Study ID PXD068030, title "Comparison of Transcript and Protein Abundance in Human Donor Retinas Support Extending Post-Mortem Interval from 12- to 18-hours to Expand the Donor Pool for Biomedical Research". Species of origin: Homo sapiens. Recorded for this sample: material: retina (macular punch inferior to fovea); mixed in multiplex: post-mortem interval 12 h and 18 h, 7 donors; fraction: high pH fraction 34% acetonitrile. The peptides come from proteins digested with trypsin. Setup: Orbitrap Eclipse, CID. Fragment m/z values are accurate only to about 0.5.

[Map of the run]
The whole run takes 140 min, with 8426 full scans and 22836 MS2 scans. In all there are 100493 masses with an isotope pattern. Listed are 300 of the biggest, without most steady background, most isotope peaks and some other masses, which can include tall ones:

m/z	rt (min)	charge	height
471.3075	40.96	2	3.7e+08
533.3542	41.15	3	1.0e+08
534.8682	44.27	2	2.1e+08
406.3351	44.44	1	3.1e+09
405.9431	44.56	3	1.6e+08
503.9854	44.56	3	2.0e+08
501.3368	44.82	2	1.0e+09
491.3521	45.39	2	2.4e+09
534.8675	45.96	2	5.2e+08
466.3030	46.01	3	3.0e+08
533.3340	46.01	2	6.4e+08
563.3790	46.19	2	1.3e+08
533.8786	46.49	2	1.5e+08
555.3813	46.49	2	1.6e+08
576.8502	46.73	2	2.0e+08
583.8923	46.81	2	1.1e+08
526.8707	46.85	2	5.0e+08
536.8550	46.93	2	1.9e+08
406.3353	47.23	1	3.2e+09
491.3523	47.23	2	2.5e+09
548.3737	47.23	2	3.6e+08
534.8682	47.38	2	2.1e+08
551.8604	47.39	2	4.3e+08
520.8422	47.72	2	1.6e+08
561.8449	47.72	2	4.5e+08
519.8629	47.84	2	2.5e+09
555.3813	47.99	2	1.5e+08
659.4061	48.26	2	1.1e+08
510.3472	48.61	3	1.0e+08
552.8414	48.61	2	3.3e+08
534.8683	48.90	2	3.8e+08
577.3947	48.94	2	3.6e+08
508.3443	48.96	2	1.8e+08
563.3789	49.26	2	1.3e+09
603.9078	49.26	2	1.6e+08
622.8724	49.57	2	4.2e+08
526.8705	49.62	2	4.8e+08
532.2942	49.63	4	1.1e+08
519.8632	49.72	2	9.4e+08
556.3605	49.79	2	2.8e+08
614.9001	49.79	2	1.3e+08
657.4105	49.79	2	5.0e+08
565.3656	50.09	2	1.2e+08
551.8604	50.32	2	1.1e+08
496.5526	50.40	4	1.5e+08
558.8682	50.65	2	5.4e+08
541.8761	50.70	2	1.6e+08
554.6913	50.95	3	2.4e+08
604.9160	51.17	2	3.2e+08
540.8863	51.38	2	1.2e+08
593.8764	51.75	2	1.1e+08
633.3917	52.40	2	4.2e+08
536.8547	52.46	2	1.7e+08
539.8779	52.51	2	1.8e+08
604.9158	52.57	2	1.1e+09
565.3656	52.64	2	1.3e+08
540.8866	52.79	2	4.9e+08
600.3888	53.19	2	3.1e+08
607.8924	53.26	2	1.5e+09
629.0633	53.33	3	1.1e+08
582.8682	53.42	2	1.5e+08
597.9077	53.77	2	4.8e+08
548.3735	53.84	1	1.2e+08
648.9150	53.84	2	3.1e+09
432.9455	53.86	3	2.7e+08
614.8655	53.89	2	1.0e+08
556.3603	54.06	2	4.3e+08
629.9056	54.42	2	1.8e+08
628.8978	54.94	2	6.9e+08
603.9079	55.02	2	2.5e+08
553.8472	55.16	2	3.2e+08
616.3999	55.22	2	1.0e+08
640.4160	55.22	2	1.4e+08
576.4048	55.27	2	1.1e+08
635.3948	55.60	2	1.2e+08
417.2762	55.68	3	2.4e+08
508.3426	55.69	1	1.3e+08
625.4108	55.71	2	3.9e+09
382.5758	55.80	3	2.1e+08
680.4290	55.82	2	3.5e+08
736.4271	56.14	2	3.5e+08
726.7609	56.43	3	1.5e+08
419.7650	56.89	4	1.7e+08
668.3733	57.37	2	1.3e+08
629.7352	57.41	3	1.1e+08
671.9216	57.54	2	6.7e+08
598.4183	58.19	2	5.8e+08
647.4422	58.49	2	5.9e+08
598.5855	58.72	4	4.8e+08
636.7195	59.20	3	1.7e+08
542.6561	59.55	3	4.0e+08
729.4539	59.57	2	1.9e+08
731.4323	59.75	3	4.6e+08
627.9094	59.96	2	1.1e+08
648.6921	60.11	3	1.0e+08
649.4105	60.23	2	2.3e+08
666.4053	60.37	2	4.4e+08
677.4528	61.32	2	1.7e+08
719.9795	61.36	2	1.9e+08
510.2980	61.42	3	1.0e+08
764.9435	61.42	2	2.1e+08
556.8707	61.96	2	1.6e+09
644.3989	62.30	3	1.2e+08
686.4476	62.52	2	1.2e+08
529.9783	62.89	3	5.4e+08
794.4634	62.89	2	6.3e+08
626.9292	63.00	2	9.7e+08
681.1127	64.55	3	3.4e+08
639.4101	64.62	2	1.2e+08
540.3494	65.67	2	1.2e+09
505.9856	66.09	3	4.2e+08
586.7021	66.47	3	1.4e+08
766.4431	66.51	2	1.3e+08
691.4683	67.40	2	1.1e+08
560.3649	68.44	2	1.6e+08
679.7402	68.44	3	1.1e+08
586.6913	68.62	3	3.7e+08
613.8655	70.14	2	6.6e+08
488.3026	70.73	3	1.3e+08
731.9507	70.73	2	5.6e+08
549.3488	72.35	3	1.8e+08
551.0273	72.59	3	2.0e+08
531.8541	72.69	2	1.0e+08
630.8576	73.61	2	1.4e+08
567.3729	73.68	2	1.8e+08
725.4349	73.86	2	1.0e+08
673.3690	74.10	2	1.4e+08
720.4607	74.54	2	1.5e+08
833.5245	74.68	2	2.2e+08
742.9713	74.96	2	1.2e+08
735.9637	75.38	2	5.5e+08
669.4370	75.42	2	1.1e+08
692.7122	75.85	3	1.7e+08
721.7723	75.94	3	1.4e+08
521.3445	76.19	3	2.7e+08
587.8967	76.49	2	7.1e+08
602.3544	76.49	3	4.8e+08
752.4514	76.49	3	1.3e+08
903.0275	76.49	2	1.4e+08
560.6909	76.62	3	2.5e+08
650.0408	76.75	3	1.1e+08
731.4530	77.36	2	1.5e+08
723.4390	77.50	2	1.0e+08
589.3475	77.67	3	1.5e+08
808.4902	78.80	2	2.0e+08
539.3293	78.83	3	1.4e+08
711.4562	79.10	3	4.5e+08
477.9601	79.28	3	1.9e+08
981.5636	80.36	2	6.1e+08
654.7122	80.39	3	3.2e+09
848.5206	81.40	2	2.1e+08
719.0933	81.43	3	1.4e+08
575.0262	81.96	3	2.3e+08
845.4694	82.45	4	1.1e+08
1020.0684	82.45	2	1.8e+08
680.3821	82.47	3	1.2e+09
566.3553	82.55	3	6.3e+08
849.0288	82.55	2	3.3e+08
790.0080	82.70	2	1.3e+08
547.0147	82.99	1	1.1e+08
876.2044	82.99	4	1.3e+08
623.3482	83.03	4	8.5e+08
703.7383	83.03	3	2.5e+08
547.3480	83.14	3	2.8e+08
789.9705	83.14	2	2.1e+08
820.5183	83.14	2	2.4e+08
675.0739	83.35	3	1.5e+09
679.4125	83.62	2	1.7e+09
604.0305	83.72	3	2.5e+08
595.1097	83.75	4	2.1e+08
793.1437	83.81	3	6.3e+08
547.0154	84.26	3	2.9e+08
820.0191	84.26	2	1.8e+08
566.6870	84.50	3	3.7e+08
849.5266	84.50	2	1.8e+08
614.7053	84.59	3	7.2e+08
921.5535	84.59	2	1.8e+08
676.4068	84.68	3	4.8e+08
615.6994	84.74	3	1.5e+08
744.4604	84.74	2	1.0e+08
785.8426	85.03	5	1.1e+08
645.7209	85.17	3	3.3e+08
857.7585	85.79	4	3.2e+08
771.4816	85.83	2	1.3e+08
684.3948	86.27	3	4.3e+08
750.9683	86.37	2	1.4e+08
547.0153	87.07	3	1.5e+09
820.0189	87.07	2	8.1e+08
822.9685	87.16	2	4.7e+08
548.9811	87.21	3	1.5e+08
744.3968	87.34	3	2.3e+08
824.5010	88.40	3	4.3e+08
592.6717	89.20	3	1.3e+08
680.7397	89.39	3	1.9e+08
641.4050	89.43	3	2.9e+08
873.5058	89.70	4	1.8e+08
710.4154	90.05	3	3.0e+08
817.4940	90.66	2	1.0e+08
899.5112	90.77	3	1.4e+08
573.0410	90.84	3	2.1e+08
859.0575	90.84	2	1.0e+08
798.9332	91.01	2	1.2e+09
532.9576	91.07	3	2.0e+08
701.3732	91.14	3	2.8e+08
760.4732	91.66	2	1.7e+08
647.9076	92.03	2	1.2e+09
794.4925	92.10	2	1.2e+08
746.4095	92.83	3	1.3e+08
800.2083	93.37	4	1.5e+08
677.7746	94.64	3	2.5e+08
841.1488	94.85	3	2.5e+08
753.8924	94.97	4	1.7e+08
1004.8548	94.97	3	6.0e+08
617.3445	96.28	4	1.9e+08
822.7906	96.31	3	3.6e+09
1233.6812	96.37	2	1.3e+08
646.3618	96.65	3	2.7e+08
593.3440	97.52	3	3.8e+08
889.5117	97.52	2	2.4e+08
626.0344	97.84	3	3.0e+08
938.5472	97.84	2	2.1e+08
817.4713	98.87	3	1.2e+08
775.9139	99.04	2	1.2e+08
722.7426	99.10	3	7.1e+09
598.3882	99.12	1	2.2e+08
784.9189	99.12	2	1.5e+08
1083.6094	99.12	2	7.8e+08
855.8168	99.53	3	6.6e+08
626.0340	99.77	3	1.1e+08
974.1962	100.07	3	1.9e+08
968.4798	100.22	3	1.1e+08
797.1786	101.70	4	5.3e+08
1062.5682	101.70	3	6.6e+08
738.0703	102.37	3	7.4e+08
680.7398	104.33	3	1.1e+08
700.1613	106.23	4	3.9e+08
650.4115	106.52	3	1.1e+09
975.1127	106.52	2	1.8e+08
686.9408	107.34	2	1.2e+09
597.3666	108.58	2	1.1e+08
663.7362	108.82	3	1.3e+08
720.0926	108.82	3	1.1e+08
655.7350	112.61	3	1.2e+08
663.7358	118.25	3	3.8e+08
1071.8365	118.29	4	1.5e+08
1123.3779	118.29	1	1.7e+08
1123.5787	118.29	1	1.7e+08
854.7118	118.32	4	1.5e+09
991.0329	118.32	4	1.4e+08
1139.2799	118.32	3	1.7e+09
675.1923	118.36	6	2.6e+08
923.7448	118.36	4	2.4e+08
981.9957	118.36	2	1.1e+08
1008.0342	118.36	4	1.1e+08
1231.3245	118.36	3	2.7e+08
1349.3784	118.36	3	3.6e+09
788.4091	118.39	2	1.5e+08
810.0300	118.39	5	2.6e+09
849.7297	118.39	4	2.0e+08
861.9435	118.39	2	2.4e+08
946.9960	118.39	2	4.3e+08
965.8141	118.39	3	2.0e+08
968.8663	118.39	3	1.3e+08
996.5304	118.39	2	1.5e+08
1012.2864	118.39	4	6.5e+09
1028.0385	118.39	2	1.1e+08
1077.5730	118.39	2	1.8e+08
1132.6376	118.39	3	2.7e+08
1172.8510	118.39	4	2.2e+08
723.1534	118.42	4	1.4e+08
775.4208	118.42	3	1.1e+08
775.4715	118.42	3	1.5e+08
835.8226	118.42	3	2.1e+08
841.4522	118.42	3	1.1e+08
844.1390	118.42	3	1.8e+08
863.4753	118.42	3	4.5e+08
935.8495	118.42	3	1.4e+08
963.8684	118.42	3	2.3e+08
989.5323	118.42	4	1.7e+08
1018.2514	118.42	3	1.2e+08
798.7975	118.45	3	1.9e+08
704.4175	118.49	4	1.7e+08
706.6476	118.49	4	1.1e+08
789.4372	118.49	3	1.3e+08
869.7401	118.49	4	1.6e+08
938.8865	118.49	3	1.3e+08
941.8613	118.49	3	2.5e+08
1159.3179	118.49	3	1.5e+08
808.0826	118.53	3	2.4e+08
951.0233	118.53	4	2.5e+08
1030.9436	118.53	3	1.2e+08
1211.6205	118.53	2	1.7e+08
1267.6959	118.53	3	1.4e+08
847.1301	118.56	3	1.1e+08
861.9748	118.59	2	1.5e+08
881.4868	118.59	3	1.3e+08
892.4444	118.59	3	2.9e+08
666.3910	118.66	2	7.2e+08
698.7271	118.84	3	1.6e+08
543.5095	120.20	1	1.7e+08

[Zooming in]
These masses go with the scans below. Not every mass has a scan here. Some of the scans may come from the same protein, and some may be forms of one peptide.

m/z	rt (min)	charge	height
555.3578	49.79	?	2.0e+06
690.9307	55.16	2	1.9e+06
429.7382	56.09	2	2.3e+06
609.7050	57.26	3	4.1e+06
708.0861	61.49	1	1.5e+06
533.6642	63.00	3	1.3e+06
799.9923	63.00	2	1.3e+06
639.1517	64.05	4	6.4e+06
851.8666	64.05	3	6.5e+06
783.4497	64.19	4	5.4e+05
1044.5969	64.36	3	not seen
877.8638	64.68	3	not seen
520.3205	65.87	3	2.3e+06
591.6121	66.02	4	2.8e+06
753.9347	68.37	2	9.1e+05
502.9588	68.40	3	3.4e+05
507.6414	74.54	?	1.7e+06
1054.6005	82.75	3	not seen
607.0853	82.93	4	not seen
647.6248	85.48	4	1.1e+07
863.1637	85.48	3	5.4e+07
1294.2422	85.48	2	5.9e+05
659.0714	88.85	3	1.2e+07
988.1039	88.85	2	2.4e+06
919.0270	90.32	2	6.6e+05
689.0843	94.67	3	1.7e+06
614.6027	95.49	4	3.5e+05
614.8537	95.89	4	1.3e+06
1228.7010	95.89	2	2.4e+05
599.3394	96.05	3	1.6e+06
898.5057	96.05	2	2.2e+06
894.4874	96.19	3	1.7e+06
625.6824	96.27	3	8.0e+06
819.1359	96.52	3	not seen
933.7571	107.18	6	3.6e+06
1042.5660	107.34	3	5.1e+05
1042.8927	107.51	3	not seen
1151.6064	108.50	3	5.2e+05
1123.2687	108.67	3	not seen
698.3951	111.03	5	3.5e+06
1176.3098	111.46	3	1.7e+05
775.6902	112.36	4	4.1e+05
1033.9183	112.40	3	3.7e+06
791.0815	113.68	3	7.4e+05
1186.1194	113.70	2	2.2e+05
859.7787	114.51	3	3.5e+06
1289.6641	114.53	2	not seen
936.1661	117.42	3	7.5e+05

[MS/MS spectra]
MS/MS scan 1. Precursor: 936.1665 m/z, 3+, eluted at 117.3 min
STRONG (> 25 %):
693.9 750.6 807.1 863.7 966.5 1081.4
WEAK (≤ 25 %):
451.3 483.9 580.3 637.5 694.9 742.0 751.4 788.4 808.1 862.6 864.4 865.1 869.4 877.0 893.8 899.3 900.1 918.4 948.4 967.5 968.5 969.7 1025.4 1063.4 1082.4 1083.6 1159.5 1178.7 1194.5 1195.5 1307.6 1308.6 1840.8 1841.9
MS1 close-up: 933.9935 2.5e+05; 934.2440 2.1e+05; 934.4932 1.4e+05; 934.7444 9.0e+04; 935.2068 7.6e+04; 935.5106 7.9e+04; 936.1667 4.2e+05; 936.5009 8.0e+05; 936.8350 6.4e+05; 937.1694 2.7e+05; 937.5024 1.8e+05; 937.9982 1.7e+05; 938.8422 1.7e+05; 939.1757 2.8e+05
Best candidate: (+304.21)-GYFDQMLNLILLDPSDDTK(+304.21) (confidence 90%)
Labelled peaks:
451.3 y1
869.4 y5
966.5 y6
483.9 y6++
1081.4 y7
1194.5 y8
1307.6 y9
1159.5 b7
580.3 b7++
693.9 b9++
750.6 b10++
807.1 b11++
863.7 b12++
1840.8 b13
969.7 b14++
1178.7 b18++
948.4 y6-H2O
1063.4 y7-H2O
967.5 y6 M+1
1082.4 y7 M+1
1195.5 y8 M+1
1308.6 y9 M+1
1841.9 b13 M+1

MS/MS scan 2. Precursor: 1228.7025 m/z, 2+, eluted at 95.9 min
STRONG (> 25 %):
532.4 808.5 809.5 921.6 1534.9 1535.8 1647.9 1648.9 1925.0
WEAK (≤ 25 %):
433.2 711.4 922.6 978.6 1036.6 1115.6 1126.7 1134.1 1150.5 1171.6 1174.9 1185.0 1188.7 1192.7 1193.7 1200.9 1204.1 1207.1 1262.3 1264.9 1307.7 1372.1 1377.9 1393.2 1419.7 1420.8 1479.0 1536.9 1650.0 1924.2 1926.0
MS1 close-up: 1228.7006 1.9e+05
Best candidate: (+304.21)-GAVPWYTIN(+0.98)LDLPPYK(+304.21) (confidence 85%) / another sequence or form (confidence 15%)
Labelled peaks:
711.4 y3
808.5 y4
921.6 y5
1036.6 y6
1264.9 y8
1377.9 y9
1479.0 y10
1925.0 y13
433.2 b2
532.4 b3
978.6 b6
1192.7 b8
1307.7 b9
1420.8 b10
1648.9 b12
809.5 y4 M+1
922.6 y5 M+1
1193.7 b8 M+1
1650.0 b12 M+1
1926.0 y13 M+1

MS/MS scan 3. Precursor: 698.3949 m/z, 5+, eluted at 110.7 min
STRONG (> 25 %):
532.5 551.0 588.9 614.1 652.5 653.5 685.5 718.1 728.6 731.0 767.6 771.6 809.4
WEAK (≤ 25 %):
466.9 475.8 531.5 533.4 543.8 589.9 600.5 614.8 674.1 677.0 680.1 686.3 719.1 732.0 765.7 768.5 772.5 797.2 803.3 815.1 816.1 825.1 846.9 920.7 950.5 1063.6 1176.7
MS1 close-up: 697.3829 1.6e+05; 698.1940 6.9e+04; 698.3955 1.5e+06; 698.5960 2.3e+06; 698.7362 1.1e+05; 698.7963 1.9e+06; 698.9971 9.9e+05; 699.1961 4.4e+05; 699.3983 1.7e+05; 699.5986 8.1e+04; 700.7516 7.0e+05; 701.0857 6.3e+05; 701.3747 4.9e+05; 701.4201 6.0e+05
Best candidate: (+304.21)-IIGFGSALLEEVDPNPANFVGAGIIHTK(+304.21) (confidence 90%)
Labelled peaks:
551.0 y8++
600.5 y9++
674.1 y10++
731.0 y11++
815.1 y13++
920.7 y15++
614.1 y15+++
652.5 y16+++
685.5 y17+++
728.6 y18+++
771.6 y19+++
809.4 y20+++
846.9 y21+++
531.5 b2
950.5 b7
475.8 b7++
1063.6 b8
1176.7 b9
718.1 b11++
767.6 b12++
825.1 b13++
803.3 y20-H2O+++

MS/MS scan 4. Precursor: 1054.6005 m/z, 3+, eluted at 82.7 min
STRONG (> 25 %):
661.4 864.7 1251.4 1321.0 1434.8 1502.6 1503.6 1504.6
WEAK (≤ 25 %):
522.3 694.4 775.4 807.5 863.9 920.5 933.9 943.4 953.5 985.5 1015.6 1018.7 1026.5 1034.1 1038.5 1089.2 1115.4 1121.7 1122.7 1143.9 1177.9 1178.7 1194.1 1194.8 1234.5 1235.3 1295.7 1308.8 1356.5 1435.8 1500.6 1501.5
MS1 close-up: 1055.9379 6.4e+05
Best candidate: (+304.21)-AAVDNPIFYK(+304.21)PNTAMLLGDAK(+304.21) (confidence 99%)
Labelled peaks:
522.3 y2
694.4 y4
807.5 y5
920.5 y6
1122.7 y8
1434.8 y11
933.9 y12++
1015.6 y13++
1089.2 y14++
1194.1 y16++
1251.4 y17++
1308.8 y18++
661.4 b4
775.4 b5
985.5 b7
1295.7 b9
864.7 b10++
1121.7 b15++
1321.0 b19++
1356.5 b20++
1435.8 y11 M+1

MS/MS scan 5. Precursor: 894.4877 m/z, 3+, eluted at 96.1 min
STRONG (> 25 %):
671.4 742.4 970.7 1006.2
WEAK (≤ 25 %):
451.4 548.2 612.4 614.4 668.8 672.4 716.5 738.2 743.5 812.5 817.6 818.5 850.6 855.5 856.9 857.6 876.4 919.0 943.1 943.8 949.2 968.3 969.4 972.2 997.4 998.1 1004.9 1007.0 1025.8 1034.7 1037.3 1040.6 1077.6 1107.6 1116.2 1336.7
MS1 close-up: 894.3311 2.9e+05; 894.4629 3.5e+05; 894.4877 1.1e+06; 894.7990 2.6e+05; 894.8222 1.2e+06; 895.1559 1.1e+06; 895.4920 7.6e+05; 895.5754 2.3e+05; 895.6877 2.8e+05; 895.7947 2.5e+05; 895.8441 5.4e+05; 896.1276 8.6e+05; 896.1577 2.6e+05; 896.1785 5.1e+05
Best candidate: (+304.21)-VTIAQGYDALSSMANIAGYK(+304.21) (confidence 99%)
Labelled peaks:
451.4 y1
614.4 y2
671.4 y3
742.4 y4
855.5 y5
1040.6 y7
817.6 b5
612.4 b9++
1336.7 b10
668.8 b10++
856.9 b14++
970.7 b16++
1006.2 b17++
1034.7 b18++
1116.2 b19++
812.5 b13-H2O++
672.4 y3 M+1
743.5 y4 M+1

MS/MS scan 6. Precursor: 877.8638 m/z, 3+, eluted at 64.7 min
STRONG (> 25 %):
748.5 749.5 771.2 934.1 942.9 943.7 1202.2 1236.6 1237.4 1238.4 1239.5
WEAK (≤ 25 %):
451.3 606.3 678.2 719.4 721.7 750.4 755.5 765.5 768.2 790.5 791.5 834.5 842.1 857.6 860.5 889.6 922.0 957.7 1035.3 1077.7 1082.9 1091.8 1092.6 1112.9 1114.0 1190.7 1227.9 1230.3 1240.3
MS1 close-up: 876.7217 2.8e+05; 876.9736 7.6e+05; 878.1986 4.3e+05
Best candidate: (+304.21)-TSILAVSDVSSSK(+304.21)PSIK(+304.21) (confidence 99%)
Labelled peaks:
451.3 y1
748.5 y4
678.2 y7++
721.7 y8++
771.2 y9++
922.0 y12++
606.3 b3
719.4 b4
790.5 b5
889.6 b6
1190.7 b9
942.9 b13++
749.5 y4 M+1
791.5 b5 M+1

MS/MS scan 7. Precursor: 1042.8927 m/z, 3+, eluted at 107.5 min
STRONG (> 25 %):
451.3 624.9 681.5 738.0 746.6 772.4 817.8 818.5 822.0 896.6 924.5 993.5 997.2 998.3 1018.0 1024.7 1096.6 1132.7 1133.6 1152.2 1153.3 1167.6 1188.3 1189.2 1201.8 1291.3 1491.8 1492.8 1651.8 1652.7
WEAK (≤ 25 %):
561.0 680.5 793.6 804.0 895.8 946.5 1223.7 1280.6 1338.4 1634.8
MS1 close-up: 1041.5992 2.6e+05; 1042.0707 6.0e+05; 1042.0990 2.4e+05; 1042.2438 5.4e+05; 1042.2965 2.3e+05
Best candidate: (+304.21)-EYHC(+57.02)LLQLLC(+57.02)PDFPLELTQK(+304.21) at M+1 (confidence 90%)
Labelled peaks:
451.3 y1
680.5 y3
793.6 y4
1132.7 y7
1491.8 y10
746.6 y10++
1651.8 y11
561.0 b6++
624.9 b7++
681.5 b8++
738.0 b9++
1634.8 b10
817.8 b10++
997.2 b13++
1167.6 b16++
1223.7 b17++
1338.4 b19++
1133.6 y7 M+1
1492.8 y10 M+1
1652.7 y11 M+1

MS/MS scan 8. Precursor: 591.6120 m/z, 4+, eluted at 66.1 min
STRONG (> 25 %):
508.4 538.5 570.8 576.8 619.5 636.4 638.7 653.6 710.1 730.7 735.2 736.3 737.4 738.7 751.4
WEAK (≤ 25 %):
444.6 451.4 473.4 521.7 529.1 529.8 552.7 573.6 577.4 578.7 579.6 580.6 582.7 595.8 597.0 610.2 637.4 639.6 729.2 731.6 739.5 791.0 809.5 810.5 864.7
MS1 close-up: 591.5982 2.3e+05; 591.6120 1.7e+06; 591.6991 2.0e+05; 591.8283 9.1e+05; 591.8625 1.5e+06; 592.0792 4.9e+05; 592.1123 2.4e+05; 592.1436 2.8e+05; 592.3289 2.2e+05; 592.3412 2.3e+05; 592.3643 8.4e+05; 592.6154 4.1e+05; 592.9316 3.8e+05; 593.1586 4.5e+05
Best candidate: (+304.21)-K(+304.21)GEVLGLLGHN(+0.98)GAGK(+304.21) (confidence 50%) / (+304.21)-K(+304.21)GEVIGLLGHN(+0.98)GAGK(+304.21) (confidence 50%)
The I/L forms fit the peaks equally well.
Labelled peaks for the leading candidate:
451.4 y1
508.4 y2
636.4 y4
751.4 y5
473.4 y7++
529.8 y8++
597.0 b6++
653.6 b7++
710.1 b8++
738.7 b9++
538.5 b10+++
864.7 b11++
576.8 b11+++
619.5 b13+++
638.7 b14+++

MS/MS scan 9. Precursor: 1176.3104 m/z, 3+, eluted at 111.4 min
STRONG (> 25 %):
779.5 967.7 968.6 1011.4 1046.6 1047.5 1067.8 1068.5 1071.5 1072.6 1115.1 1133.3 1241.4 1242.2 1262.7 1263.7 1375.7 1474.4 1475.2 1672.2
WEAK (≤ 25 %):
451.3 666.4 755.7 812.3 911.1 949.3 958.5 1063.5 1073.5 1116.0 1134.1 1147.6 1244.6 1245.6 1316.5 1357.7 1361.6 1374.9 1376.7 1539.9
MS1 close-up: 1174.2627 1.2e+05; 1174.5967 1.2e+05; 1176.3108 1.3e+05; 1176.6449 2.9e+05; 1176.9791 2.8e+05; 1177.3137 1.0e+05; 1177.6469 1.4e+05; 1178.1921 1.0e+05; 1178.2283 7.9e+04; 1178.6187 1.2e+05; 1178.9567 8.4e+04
Best candidate: (+304.21)-FM(+15.99)C(+57.02)AQLPNQVLESISIIDTPGILSGAK(+304.21) (confidence 90%)
Labelled peaks:
451.3 y1
666.4 y4
779.5 y5
1046.6 y8
1147.6 y9
1262.7 y10
1375.7 y11
958.5 b5
1071.5 b6
1133.3 b17++
1241.4 b19++
1374.9 b22++
1357.7 y11-H2O
812.3 b4-H2O
911.1 b13-H2O++
967.7 b14-H2O++
1067.8 b16-H2O++
1047.5 y8 M+1
1072.6 b6 M+1
1263.7 y10 M+1
1376.7 y11 M+1

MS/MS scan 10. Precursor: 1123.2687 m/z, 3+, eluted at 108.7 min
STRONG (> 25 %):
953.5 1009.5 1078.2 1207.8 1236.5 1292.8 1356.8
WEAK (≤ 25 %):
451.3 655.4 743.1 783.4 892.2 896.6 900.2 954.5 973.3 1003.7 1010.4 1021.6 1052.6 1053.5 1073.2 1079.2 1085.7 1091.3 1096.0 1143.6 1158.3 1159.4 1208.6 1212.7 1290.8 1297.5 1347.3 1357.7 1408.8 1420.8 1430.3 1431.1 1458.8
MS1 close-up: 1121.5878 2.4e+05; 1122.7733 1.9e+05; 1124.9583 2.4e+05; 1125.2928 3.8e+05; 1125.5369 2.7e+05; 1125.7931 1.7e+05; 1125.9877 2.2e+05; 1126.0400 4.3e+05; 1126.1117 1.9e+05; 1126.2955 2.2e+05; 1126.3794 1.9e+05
Best candidate: (+304.21)-FVHLDNLPEDGLQC(+57.02)VLC(+57.02)VGLQFGK(+304.21) at M+1 (confidence 99%)
Labelled peaks:
451.3 y1
655.4 y3
783.4 y4
896.6 y5
953.5 y6
1052.6 y7
1212.7 y8
1408.8 y22++
1143.6 b7
743.1 b10++
892.2 b13++
1021.6 b15++
1078.2 b16++
1158.3 b17++
1207.8 b18++
1236.5 b19++
1292.8 b20++
1356.8 b21++
1430.3 b22++
954.5 y6 M+1

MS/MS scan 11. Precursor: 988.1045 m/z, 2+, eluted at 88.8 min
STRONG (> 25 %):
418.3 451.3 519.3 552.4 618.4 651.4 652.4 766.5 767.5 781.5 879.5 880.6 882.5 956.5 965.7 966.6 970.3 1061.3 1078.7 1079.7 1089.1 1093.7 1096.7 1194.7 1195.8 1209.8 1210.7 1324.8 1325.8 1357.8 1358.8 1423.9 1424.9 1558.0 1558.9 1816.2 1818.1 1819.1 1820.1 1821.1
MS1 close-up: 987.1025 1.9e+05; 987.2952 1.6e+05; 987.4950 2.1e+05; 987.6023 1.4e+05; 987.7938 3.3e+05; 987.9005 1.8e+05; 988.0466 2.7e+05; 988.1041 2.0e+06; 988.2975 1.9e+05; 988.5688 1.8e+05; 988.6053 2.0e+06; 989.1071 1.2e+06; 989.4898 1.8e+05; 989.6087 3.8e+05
Best candidate: (+304.21)-LTVYTTLIDVTK(+304.21) (confidence 99%)
Labelled peaks:
451.3 y1
552.4 y2
651.4 y3
766.5 y4
879.5 y5
1093.7 y7
1194.7 y8
1357.8 y9
1558.0 y11
418.3 b1
519.3 b2
618.4 b3
781.5 b4
882.5 b5
1096.7 b7
1209.8 b8
1324.8 b9
1423.9 b10
1078.7 b7-H2O
652.4 y3 M+1
767.5 y4 M+1
880.6 y5 M+1
1195.8 y8 M+1
1210.7 b8 M+1
1325.8 b9 M+1
1424.9 b10 M+1
1558.9 y11 M+1

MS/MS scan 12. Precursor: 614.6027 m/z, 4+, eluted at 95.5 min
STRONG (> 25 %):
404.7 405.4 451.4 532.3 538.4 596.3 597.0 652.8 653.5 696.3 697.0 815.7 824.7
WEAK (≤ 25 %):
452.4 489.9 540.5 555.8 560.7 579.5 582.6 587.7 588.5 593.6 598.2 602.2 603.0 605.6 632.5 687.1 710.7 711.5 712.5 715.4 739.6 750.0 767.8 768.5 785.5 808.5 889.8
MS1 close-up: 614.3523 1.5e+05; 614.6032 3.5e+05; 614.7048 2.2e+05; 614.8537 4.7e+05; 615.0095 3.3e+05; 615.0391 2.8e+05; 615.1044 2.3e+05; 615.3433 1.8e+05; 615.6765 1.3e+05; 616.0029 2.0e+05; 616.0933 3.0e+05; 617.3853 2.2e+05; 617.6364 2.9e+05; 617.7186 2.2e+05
Relative to scan 2, the neutral mass is about 1.01 Da lighter. Recurring here: scan 2's b3, y3 and y4.
Best candidate: (+304.21)-GAVPWYTINLDLPPYK(+304.21) (confidence 90%)
Labelled peaks:
451.4 y1
711.5 y3
808.5 y4
404.7 y4++
632.5 y8++
739.6 y10++
532.3 b3
597.0 b8++
710.7 b10++
824.7 b12++
405.4 a2
452.4 y1 M+1
712.5 y3 M+1

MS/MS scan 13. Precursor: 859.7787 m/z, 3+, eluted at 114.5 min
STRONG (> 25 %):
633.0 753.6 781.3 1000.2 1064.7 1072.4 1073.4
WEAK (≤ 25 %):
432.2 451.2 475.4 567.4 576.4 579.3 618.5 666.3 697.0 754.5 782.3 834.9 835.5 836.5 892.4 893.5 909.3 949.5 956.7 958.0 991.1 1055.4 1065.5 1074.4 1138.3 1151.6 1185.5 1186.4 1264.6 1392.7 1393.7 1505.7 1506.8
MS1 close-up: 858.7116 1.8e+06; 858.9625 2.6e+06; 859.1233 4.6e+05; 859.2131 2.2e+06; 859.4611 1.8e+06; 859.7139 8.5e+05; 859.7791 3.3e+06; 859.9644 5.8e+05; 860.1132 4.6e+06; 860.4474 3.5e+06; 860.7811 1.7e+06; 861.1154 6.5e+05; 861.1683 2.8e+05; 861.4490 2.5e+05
Best candidate: (+304.21)-SLLSMLSDLQIYQDSFEQR (confidence 99%)
Labelled peaks:
432.2 y3
579.3 y4
666.3 y5
781.3 y6
909.3 y7
1072.4 y8
1185.5 y9
618.5 b3
949.5 b6
475.4 b6++
1151.6 b8
576.4 b8++
1264.6 b9
633.0 b9++
1392.7 b10
697.0 b10++
1505.7 b11
753.6 b11++
834.9 b12++
956.7 b14++
1000.2 b15++
1138.3 b17++
892.4 y7-NH3
1055.4 y8-NH3
991.1 b15-H2O++
1064.7 b16-H2O++
782.3 y6 M+1
1073.4 y8 M+1
1186.4 y9 M+1
1393.7 b10 M+1
1506.8 b11 M+1

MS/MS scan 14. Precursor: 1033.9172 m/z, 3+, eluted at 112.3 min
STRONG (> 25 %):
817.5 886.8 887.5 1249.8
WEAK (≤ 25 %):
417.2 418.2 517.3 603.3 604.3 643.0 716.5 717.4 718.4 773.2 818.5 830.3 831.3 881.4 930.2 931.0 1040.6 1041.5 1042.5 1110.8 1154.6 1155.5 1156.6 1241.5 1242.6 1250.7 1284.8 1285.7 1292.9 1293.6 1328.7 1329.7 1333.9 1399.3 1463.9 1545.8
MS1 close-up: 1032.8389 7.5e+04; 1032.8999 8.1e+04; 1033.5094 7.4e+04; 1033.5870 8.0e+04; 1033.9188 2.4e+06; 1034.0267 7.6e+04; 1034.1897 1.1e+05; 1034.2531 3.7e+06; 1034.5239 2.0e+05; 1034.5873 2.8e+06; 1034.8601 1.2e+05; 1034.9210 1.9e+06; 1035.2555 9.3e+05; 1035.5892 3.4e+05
Best candidate: (+304.21)-IVSNVPQLEFLNLSSNPLNLSVLER (confidence 99%)
Labelled peaks:
417.2 y3
603.3 y5
830.3 y7
1040.6 y9
1154.6 y10
1241.5 y11
1328.7 y12
517.3 b2
718.4 b4
817.5 b5
1155.5 b8
1284.8 b9
886.8 b13++
930.2 b14++
1292.9 b21++
1399.3 b23++
716.5 b10++ or y6
818.5 b5 M+1
831.3 y7 M+1
1156.6 b8 M+1
1242.6 y11 M+1
1285.7 b9 M+1

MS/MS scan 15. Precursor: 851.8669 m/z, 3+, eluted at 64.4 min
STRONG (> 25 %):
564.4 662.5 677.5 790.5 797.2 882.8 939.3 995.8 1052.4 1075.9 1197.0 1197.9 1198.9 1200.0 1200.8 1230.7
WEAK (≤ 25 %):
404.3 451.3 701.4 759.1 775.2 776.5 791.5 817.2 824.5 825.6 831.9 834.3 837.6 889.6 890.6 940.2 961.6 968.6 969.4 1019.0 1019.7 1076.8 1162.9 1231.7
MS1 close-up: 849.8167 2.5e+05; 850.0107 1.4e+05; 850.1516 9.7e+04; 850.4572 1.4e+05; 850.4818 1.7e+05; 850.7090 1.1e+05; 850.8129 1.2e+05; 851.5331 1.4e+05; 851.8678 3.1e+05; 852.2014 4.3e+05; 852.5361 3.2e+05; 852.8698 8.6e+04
Best candidate: (+304.21)-VITGDTK(+304.21)PTAGQVLLK(+304.21) (confidence 99%)
Labelled peaks:
451.3 y1
564.4 y2
677.5 y3
776.5 y4
961.6 y6
1230.7 y9
831.9 y10++
882.8 y11++
968.6 y13++
1019.0 y14++
1075.9 y15++
404.3 b1
790.5 b5
662.5 b7++
797.2 b10++
825.6 b11++
889.6 b12++
939.3 b13++
995.8 b14++
1052.4 b15++
791.5 b5 M+1
1231.7 y9 M+1

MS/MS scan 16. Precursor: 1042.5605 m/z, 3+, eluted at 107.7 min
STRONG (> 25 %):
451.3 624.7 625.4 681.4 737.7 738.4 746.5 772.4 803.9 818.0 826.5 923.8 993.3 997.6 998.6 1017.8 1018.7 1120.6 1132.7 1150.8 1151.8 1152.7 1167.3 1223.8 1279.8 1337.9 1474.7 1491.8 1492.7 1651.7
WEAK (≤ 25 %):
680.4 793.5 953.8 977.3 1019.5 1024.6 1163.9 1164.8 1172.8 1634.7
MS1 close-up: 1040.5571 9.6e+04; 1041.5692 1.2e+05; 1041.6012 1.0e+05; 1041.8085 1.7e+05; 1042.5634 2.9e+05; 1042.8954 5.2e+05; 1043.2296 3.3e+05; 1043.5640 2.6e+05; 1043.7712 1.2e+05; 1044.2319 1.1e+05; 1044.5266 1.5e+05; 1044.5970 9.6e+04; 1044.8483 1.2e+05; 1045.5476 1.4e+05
Best candidate: (+304.21)-EYHC(+57.02)LLQLLC(+57.02)PDFPLELTQK(+304.21) (confidence 99%)
Labelled peaks:
451.3 y1
680.4 y3
793.5 y4
1132.7 y7
1279.8 y8
1491.8 y10
746.5 y10++
1651.7 y11
826.5 y11++
1120.6 b6
624.7 b7++
681.4 b8++
1474.7 b9
1634.7 b10
818.0 b10++
923.8 b12++
997.6 b13++
1167.3 b16++
1223.8 b17++
1337.9 y19-H2O++ or b19++
1492.7 y10 M+1

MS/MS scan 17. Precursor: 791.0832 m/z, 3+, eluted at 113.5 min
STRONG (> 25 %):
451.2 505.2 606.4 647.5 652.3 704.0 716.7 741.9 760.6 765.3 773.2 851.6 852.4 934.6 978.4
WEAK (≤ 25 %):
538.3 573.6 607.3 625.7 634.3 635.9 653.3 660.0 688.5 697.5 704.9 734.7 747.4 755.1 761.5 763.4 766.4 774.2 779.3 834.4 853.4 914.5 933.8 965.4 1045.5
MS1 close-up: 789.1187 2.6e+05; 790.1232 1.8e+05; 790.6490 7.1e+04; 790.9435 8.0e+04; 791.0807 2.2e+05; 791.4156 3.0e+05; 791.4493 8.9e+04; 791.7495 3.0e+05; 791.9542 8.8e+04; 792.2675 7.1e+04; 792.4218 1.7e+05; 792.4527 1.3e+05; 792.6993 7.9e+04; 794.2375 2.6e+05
Best candidate: (+304.21)-DSVPMGSPAFLLSLFDGGTR (confidence 90%)
Labelled peaks:
505.2 y5
652.3 y6
765.3 y7
852.4 y8
965.4 y9
697.5 y13++
606.4 b3
834.4 b5
978.4 b7
647.5 b10++
704.0 b11++
760.6 b12++
634.3 y6-H2O
747.4 y7-H2O
851.6 b14-H2O++
607.3 b3 M+1
653.3 y6 M+1
766.4 y7 M+1
853.4 y8 M+1

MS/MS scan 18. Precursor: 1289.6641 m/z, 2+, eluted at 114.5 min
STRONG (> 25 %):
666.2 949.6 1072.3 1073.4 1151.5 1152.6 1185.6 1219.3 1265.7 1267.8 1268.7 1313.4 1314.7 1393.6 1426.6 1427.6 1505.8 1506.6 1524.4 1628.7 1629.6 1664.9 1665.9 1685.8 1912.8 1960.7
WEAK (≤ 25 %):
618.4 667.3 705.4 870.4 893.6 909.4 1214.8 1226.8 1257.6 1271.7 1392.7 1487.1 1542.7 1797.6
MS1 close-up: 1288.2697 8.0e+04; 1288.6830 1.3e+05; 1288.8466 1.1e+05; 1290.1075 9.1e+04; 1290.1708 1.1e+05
Best candidate: (+304.21)-SLLSMLSDLQIYQDSFEQR at M+1 (confidence 55%) / (+304.21)-SLLSMLSDLQ(+0.98)IYQDSFEQR (confidence 45%)
The extra dalton could be deamidation or an isotope peak.
Labelled peaks for the leading candidate:
666.2 y5
909.4 y7
1072.3 y8
1185.6 y9
1313.4 y10
1426.6 y11
1628.7 y13
618.4 b3
705.4 b4
949.6 b6
1151.5 b8
1392.7 b10
1505.8 b11
667.3 y5 M+1
1073.4 y8 M+1
1152.6 b8 M+1
1629.6 y13 M+1

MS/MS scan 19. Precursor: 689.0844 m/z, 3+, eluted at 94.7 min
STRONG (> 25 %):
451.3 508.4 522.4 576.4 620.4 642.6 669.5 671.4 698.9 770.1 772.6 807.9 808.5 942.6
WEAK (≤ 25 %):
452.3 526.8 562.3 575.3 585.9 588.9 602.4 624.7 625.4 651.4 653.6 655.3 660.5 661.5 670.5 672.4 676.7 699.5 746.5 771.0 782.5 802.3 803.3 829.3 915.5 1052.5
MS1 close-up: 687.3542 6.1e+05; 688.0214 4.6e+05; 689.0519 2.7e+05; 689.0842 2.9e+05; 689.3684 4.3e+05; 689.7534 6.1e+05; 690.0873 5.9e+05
Best candidate: (+304.21)-EAGLAPVPMIIFAK(+304.21) (confidence 99%)
Labelled peaks:
451.3 y1
522.4 y2
669.5 y3
782.5 y4
660.5 y9++
746.5 b5
942.6 b7
585.9 b9++
642.6 b10++
698.9 b11++
772.6 b12++
807.9 b13++
562.3 b3 or y7++
452.3 y1 M+1
670.5 y3 M+1

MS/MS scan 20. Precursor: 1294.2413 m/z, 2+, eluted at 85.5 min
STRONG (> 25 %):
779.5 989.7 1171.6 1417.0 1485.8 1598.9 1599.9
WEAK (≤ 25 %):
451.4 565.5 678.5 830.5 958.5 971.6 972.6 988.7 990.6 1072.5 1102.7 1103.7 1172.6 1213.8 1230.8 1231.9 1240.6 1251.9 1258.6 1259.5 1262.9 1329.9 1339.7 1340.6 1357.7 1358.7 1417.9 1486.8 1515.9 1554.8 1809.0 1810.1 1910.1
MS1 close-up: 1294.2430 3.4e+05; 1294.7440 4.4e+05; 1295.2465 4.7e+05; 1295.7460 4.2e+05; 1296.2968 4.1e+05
Best candidate: (+304.21)-YGGTFQNVSVQLPITLNK(+304.21) (confidence 99%)
Labelled peaks:
451.4 y1
565.5 y2
678.5 y3
779.5 y4
989.7 y6
1102.7 y7
1230.8 y8
1329.9 y9
1417.0 y10
1515.9 y11
830.5 b5
958.5 b6
1072.5 b7
1171.6 b8
1258.6 b9
1357.7 b10
1485.8 b11
1598.9 b12
1809.0 b14
1910.1 b15
971.6 y6-H2O
972.6 y6-NH3
1213.8 y8-NH3
1240.6 b9-H2O
1339.7 b10-H2O
990.6 y6 M+1
1103.7 y7 M+1
1172.6 b8 M+1
1231.9 y8 M+1
1259.5 b9 M+1
1358.7 b10 M+1
1417.9 y10 M+1
1486.8 b11 M+1
1599.9 b12 M+1
1810.1 b14 M+1

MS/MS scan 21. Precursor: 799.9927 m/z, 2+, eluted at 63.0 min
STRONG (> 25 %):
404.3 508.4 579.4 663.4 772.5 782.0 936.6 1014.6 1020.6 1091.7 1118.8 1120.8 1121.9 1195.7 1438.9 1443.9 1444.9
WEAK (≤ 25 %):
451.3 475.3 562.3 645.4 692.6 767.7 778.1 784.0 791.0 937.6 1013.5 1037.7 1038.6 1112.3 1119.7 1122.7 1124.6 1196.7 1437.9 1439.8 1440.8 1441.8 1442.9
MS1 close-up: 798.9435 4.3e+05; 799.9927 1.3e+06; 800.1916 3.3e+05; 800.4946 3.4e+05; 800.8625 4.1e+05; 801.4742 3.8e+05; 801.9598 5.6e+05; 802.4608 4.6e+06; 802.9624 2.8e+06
Best candidate: (+304.21)-VASTPFLAGK(+304.21) (confidence 99%)
Labelled peaks:
451.3 y1
508.4 y2
579.4 y3
692.6 y4
936.6 y6
1037.7 y7
1124.6 y8
1195.7 y9
404.3 b1
475.3 b2
562.3 b3
663.4 b4
1020.6 b7
1091.7 b8
645.4 b4-H2O
791.0 prec-H2O++
937.6 y6 M+1
1038.6 y7 M+1
1196.7 y9 M+1

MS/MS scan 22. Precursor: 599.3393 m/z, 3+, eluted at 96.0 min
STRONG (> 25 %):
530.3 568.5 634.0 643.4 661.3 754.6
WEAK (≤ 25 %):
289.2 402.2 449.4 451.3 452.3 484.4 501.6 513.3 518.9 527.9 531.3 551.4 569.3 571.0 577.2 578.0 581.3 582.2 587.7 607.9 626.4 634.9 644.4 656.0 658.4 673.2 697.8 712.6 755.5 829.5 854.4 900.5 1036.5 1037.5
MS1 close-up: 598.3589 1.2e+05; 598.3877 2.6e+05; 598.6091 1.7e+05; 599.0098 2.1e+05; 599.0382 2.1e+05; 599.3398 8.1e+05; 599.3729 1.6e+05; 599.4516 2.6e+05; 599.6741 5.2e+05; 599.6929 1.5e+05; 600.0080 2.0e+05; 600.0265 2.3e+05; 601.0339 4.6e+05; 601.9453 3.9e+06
Best candidate: (+304.21)-WFTDLSVLQLNR (confidence 99%)
Labelled peaks:
289.2 y2
402.2 y3
530.3 y4
643.4 y5
829.5 y7
854.4 b4
484.4 b5++
527.9 b6++
577.2 b7++
634.0 b8++
697.8 b9++
754.6 b10++
513.3 y4-NH3
626.4 y5-NH3
571.0 y10-H2O++
1036.5 b6-H2O
518.9 b6-H2O++
568.5 b7-H2O++
531.3 y4 M+1
644.4 y5 M+1

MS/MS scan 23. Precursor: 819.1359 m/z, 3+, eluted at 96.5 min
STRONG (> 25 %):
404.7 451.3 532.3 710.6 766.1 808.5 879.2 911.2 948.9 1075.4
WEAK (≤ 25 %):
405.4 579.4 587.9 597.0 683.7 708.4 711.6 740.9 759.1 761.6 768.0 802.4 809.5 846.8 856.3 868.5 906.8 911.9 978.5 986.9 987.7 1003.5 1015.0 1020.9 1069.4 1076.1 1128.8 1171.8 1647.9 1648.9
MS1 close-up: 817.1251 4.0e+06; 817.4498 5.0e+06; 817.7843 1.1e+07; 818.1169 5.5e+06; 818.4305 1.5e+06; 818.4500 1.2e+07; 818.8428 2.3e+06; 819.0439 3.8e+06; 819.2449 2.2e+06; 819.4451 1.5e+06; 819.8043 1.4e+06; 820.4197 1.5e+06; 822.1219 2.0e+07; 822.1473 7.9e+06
The same neutral mass as scan 12, at another charge. The peaks in common include that scan's b3, b8++, b10++, y1, y4 and y4++.
Best candidate: (+304.21)-GAVPWYTINLDLPPYK(+304.21) (confidence 90%)
Labelled peaks:
451.3 y1
808.5 y4
404.7 y4++
532.3 b3
978.5 b6
597.0 b8++
710.6 b10++
768.0 b11++
1647.9 b12
587.9 b8-H2O++
759.1 b11-H2O++
809.5 y4 M+1
1648.9 b12 M+1

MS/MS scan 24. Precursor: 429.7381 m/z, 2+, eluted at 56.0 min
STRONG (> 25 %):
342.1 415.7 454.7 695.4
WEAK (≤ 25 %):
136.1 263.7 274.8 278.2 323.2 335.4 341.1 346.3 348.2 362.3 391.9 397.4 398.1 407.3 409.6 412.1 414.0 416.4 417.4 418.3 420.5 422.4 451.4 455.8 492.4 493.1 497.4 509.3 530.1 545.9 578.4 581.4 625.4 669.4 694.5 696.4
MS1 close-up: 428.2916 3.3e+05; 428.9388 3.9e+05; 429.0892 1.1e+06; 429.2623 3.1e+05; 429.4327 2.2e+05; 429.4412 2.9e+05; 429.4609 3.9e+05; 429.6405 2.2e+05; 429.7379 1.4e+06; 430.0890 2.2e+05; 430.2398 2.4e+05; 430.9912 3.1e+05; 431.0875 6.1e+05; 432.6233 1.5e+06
Best candidate: unknown

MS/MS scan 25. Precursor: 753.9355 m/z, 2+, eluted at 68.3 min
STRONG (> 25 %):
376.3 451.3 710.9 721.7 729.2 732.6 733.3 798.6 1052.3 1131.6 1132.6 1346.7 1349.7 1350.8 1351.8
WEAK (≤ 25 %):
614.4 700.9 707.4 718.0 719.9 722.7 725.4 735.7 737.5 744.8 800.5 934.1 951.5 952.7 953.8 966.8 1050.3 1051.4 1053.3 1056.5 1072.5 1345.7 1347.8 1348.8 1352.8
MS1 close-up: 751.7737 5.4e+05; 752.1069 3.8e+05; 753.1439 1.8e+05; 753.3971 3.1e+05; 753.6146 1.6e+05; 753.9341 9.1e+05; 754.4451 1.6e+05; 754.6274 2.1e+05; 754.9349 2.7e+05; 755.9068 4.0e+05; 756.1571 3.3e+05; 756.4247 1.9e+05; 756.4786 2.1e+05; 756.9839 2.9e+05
Best candidate: (+304.21)-APSFWYK(+304.21) (confidence 95%)
Labelled peaks:
451.3 y1
614.4 y2
800.5 y3
1131.6 y6
376.3 b1
707.4 b4
1056.5 b6
744.8 prec-H2O++
1132.6 y6 M+1

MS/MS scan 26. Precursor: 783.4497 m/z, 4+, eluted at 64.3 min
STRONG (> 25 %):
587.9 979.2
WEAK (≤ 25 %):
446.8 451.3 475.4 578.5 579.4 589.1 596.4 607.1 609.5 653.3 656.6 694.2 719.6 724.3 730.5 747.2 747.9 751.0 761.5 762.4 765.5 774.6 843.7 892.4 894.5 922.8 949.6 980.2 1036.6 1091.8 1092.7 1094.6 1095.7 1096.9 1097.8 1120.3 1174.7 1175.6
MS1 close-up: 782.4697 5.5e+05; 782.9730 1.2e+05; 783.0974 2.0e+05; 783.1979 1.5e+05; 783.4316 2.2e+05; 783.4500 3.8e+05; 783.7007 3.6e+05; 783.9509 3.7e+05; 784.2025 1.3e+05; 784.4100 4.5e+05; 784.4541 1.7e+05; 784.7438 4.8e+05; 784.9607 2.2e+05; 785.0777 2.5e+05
Best candidate: (+304.21)-YYNK(+304.21)PLLGQTGLPQGPSEQK(+304.21) (confidence 99%)
Labelled peaks:
451.3 y1
579.4 y2
892.4 y5
446.8 y5++
949.6 y6
475.4 y6++
1174.7 y8
587.9 y8++
751.0 b7++
843.7 b9++
894.5 b10++
922.8 b11++
979.2 b12++
1091.8 b14++
1120.3 b15++
1175.6 y8 M+1

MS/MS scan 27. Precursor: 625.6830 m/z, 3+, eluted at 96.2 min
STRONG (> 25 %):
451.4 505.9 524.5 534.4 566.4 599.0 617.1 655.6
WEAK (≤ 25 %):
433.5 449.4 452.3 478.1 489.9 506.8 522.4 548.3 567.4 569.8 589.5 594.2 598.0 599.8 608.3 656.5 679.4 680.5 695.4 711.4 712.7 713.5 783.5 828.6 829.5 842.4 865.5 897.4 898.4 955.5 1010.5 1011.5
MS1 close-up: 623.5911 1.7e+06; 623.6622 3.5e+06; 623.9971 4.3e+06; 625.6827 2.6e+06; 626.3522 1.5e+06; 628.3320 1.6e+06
Best candidate: (+304.21)-MFGAWLGELDK(+304.21) (confidence 99%)
Labelled peaks:
451.4 y1
566.4 y2
679.4 y3
865.5 y5
489.9 y6++
711.4 b4
897.4 b5
449.4 b5++
1010.5 b6
505.9 b6++
534.4 b7++
599.0 b8++
655.6 b9++
548.3 y2-H2O
452.3 y1 M+1
567.4 y2 M+1
680.5 y3 M+1
898.4 b5 M+1
1011.5 b6 M+1

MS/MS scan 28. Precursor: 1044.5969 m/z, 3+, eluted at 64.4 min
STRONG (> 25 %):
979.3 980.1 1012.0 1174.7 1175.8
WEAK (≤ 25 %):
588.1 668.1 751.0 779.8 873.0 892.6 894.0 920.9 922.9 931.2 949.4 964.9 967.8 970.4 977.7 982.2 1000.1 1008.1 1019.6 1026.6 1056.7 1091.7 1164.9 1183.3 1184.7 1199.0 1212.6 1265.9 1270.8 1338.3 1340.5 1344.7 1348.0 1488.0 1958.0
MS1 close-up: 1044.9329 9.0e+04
Best candidate: (+304.21)-YYNK(+304.21)PLLGQTGLPQGPSEQK(+304.21) at M+1 (confidence 99%)
Labelled peaks:
892.6 y5
949.4 y6
1174.7 y8
588.1 y8++
1344.7 y10
977.7 y16++
751.0 b7++
779.8 b8++
894.0 b10++
922.9 b11++
979.3 b12++
1091.7 b14++
1212.6 b17++
1340.5 b19++
1270.8 y9-NH3
1184.7 y17-H2O++
970.4 b12-H2O++ or b12-NH3++
1175.8 y8 M+1

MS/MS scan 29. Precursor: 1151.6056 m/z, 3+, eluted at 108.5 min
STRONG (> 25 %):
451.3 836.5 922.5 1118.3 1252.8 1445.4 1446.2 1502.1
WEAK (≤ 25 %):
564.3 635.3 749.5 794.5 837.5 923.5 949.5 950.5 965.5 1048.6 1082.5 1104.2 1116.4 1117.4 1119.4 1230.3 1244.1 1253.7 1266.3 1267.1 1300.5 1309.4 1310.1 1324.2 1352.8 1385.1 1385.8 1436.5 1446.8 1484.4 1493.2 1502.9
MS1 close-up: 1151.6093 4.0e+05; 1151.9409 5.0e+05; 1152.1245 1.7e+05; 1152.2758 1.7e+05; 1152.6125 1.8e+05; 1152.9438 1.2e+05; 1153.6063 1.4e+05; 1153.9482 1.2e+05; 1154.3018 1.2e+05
Best candidate: (+304.21)-TFLQQPSGNMDDSGFFSIQVISNALK(+304.21) (confidence 90%)
Labelled peaks:
451.3 y1
564.3 y2
635.3 y3
749.5 y4
836.5 y5
949.5 y6
1048.6 y7
1266.3 y21++
794.5 b4
922.5 b5
1082.5 b17++
1252.8 b20++
1309.4 b21++
1352.8 b22++
1445.4 b24++
1502.1 b25++
1436.5 b24-H2O++
965.5 y15++ or b15++
1244.1 b20-H2O++ or b20-NH3++
837.5 y5 M+1
923.5 b5 M+1
950.5 y6 M+1

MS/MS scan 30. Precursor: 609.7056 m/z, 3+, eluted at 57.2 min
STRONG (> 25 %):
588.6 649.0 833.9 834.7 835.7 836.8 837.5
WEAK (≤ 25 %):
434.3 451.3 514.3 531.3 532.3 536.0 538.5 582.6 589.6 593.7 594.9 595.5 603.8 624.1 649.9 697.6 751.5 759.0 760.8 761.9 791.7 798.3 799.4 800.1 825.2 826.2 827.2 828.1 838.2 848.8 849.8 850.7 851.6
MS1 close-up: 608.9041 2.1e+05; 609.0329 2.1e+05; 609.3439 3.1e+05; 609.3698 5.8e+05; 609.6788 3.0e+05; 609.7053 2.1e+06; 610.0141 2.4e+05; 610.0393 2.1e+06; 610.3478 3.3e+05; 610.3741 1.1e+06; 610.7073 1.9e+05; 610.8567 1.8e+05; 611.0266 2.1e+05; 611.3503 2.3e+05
Best candidate: (+304.21)-EFGLLK(+304.21)PTSAR (confidence 90%)
Labelled peaks:
531.3 y5
595.5 y8++
751.5 b4
649.0 b6++
827.2 b10++
697.6 y10++ or b7++
532.3 y5 M+1

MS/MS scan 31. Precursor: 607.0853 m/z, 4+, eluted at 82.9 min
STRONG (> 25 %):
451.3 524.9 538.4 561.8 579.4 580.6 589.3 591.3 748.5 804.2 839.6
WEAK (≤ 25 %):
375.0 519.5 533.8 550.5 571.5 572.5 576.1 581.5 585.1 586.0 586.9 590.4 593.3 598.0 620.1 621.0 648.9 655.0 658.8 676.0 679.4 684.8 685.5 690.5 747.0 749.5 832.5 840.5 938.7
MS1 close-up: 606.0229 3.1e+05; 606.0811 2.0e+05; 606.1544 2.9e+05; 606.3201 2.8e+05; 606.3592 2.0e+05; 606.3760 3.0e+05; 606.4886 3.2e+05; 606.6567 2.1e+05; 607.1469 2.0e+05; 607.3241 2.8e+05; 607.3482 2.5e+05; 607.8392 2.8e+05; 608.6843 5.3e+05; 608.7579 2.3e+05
Best candidate: (+304.21)-IC(+57.02)FLM(+15.99)AHDALNAPLHILR (confidence 90%)
Labelled peaks:
538.4 y4
748.5 y6
375.0 y6++
685.5 y12++
655.0 b8++
690.5 b9++
747.0 b10++
804.2 b11++
839.6 b12++
749.5 y6 M+1

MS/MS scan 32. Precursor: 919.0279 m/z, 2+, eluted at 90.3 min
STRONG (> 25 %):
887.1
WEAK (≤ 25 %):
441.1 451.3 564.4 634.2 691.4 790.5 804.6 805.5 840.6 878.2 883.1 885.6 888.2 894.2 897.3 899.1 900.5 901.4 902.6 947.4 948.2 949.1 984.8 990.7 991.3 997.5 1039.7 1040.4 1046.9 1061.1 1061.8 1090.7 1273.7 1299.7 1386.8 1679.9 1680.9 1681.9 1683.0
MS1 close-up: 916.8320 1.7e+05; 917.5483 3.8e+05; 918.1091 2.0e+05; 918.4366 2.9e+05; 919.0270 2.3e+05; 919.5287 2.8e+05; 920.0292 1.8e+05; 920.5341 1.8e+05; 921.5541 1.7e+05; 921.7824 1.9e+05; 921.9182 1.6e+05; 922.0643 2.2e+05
Best candidate: (+304.21)-AMTLM(+15.99)EYLIK(+304.21) (confidence 60%) / (+304.21)-AM(+15.99)TLMEYLIK(+304.21) (confidence 30%)
Positional isomers that this scan does not fully resolve.
Labelled peaks for the leading candidate:
451.3 y1
564.4 y2
840.6 y4
997.5 b6
1273.7 b8
1386.8 b9

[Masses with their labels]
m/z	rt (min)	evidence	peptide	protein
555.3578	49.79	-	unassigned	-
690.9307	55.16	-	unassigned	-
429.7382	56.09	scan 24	unassigned	-
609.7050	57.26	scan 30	(+304.21)-EFGLLK(+304.21)PTSAR	ZNF638
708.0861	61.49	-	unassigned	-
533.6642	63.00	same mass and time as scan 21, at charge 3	(+304.21)-VASTPFLAGK(+304.21)	ABCA8
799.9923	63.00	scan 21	(+304.21)-VASTPFLAGK(+304.21)	ABCA8
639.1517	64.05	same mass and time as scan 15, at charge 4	(+304.21)-VITGDTK(+304.21)PTAGQVLLK(+304.21)	ABCA8
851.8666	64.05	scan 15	(+304.21)-VITGDTK(+304.21)PTAGQVLLK(+304.21)	ABCA8
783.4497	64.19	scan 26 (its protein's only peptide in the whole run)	(+304.21)-YYNK(+304.21)PLLGQTGLPQGPSEQK(+304.21)	CELSR2 (rests on one peptide)
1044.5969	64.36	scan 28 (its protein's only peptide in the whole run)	(+304.21)-YYNK(+304.21)PLLGQTGLPQGPSEQK(+304.21) at M+1	CELSR2 (rests on one peptide)
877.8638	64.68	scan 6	(+304.21)-TSILAVSDVSSSK(+304.21)PSIK(+304.21)	ZNF638
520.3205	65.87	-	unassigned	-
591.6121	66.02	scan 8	(+304.21)-K(+304.21)GEVLGLLGHN(+0.98)GAGK(+304.21) (I or L uncertain)	ABCA8 (or a close relative)
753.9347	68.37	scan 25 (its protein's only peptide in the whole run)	(+304.21)-APSFWYK(+304.21)	IL6ST (rests on one peptide)
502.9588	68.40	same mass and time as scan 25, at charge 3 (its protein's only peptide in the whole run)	(+304.21)-APSFWYK(+304.21)	IL6ST (rests on one peptide)
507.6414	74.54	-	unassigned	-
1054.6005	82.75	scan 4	(+304.21)-AAVDNPIFYK(+304.21)PNTAMLLGDAK(+304.21)	NNT
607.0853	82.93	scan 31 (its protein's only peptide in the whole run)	(+304.21)-IC(+57.02)FLM(+15.99)AHDALNAPLHILR	ZZEF1 (rests on one peptide)
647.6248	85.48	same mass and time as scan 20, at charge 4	(+304.21)-YGGTFQNVSVQLPITLNK(+304.21)	AP2A2
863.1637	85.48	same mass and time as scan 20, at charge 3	(+304.21)-YGGTFQNVSVQLPITLNK(+304.21)	AP2A2
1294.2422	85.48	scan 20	(+304.21)-YGGTFQNVSVQLPITLNK(+304.21)	AP2A2
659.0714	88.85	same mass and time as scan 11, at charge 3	(+304.21)-LTVYTTLIDVTK(+304.21)	ASAH1
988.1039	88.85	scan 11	(+304.21)-LTVYTTLIDVTK(+304.21)	ASAH1
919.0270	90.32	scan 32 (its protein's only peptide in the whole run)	(+304.21)-AMTLM(+15.99)EYLIK(+304.21) (site uncertain)	EPN1 (rests on one peptide)
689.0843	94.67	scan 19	(+304.21)-EAGLAPVPMIIFAK(+304.21)	UROD
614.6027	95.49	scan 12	(+304.21)-GAVPWYTINLDLPPYK(+304.21)	ASAH1
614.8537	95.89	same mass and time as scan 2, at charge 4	(+304.21)-GAVPWYTIN(+0.98)LDLPPYK(+304.21)	ASAH1
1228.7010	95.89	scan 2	(+304.21)-GAVPWYTIN(+0.98)LDLPPYK(+304.21)	ASAH1
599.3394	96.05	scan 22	(+304.21)-WFTDLSVLQLNR	DOCK7
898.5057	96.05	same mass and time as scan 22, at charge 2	(+304.21)-WFTDLSVLQLNR	DOCK7
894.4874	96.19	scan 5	(+304.21)-VTIAQGYDALSSMANIAGYK(+304.21)	NNT
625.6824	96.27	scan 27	(+304.21)-MFGAWLGELDK(+304.21)	RAPH1
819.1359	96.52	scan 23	(+304.21)-GAVPWYTINLDLPPYK(+304.21)	ASAH1
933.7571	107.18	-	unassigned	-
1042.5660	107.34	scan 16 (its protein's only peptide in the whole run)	(+304.21)-EYHC(+57.02)LLQLLC(+57.02)PDFPLELTQK(+304.21)	CSTPP1 (rests on one peptide)
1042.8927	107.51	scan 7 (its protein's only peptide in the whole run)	(+304.21)-EYHC(+57.02)LLQLLC(+57.02)PDFPLELTQK(+304.21) at M+1	CSTPP1 (rests on one peptide)
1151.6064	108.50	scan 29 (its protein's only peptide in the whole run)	(+304.21)-TFLQQPSGNMDDSGFFSIQVISNALK(+304.21)	ATXN3 (rests on one peptide)
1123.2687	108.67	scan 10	(+304.21)-FVHLDNLPEDGLQC(+57.02)VLC(+57.02)VGLQFGK(+304.21) at M+1	ZNF638
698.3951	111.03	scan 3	(+304.21)-IIGFGSALLEEVDPNPANFVGAGIIHTK(+304.21)	AP2A2
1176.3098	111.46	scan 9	(+304.21)-FM(+15.99)C(+57.02)AQLPNQVLESISIIDTPGILSGAK(+304.21)	EHD2
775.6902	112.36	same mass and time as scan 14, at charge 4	(+304.21)-IVSNVPQLEFLNLSSNPLNLSVLER	TBCEL
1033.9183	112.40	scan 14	(+304.21)-IVSNVPQLEFLNLSSNPLNLSVLER	TBCEL
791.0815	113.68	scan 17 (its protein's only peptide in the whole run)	(+304.21)-DSVPMGSPAFLLSLFDGGTR	BRD8 (rests on one peptide)
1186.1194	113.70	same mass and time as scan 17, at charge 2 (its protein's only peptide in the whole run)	(+304.21)-DSVPMGSPAFLLSLFDGGTR	BRD8 (rests on one peptide)
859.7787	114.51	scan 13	(+304.21)-SLLSMLSDLQIYQDSFEQR	CUL4B
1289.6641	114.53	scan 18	(+304.21)-SLLSMLSDLQIYQDSFEQR at M+1 (uncertain)	CUL4B
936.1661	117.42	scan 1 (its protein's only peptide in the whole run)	(+304.21)-GYFDQMLNLILLDPSDDTK(+304.21)	EPPK1 (rests on one peptide)

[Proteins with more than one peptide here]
- Scans 2, 11, 12 and 23: 2 peptides of Acid ceramidase (ASAH1, Q13510). These scans cover residues 45-60 and 367-378 of its 395 residues.
- Scans 3 and 20: 2 peptides of AP-2 complex subunit alpha-2 (AP2A2, O94973). These scans cover residues 808-825 and 870-897 of its 939 residues.
- Scans 4 and 5: 2 peptides of NAD(P) transhydrogenase, mitochondrial (NNT, Q13423). These scans cover residues 183-202 and 1050-1070 of its 1086 residues.
- Scans 6, 10 and 30: 3 peptides of Zinc finger protein 638 (ZNF638, Q14966). These scans cover residues 1010-1033, 1379-1395 and 1436-1446 of its 1978 residues.
- Scans 8, 15 and 21: 3 peptides of ABC-type organic anion transporter ABCA8 (ABCA8, O94911). These scans cover residues 93-102, 1315-1329 and 1335-1350 of its 1621 residues. 1 of the peptides could also come from a close relative.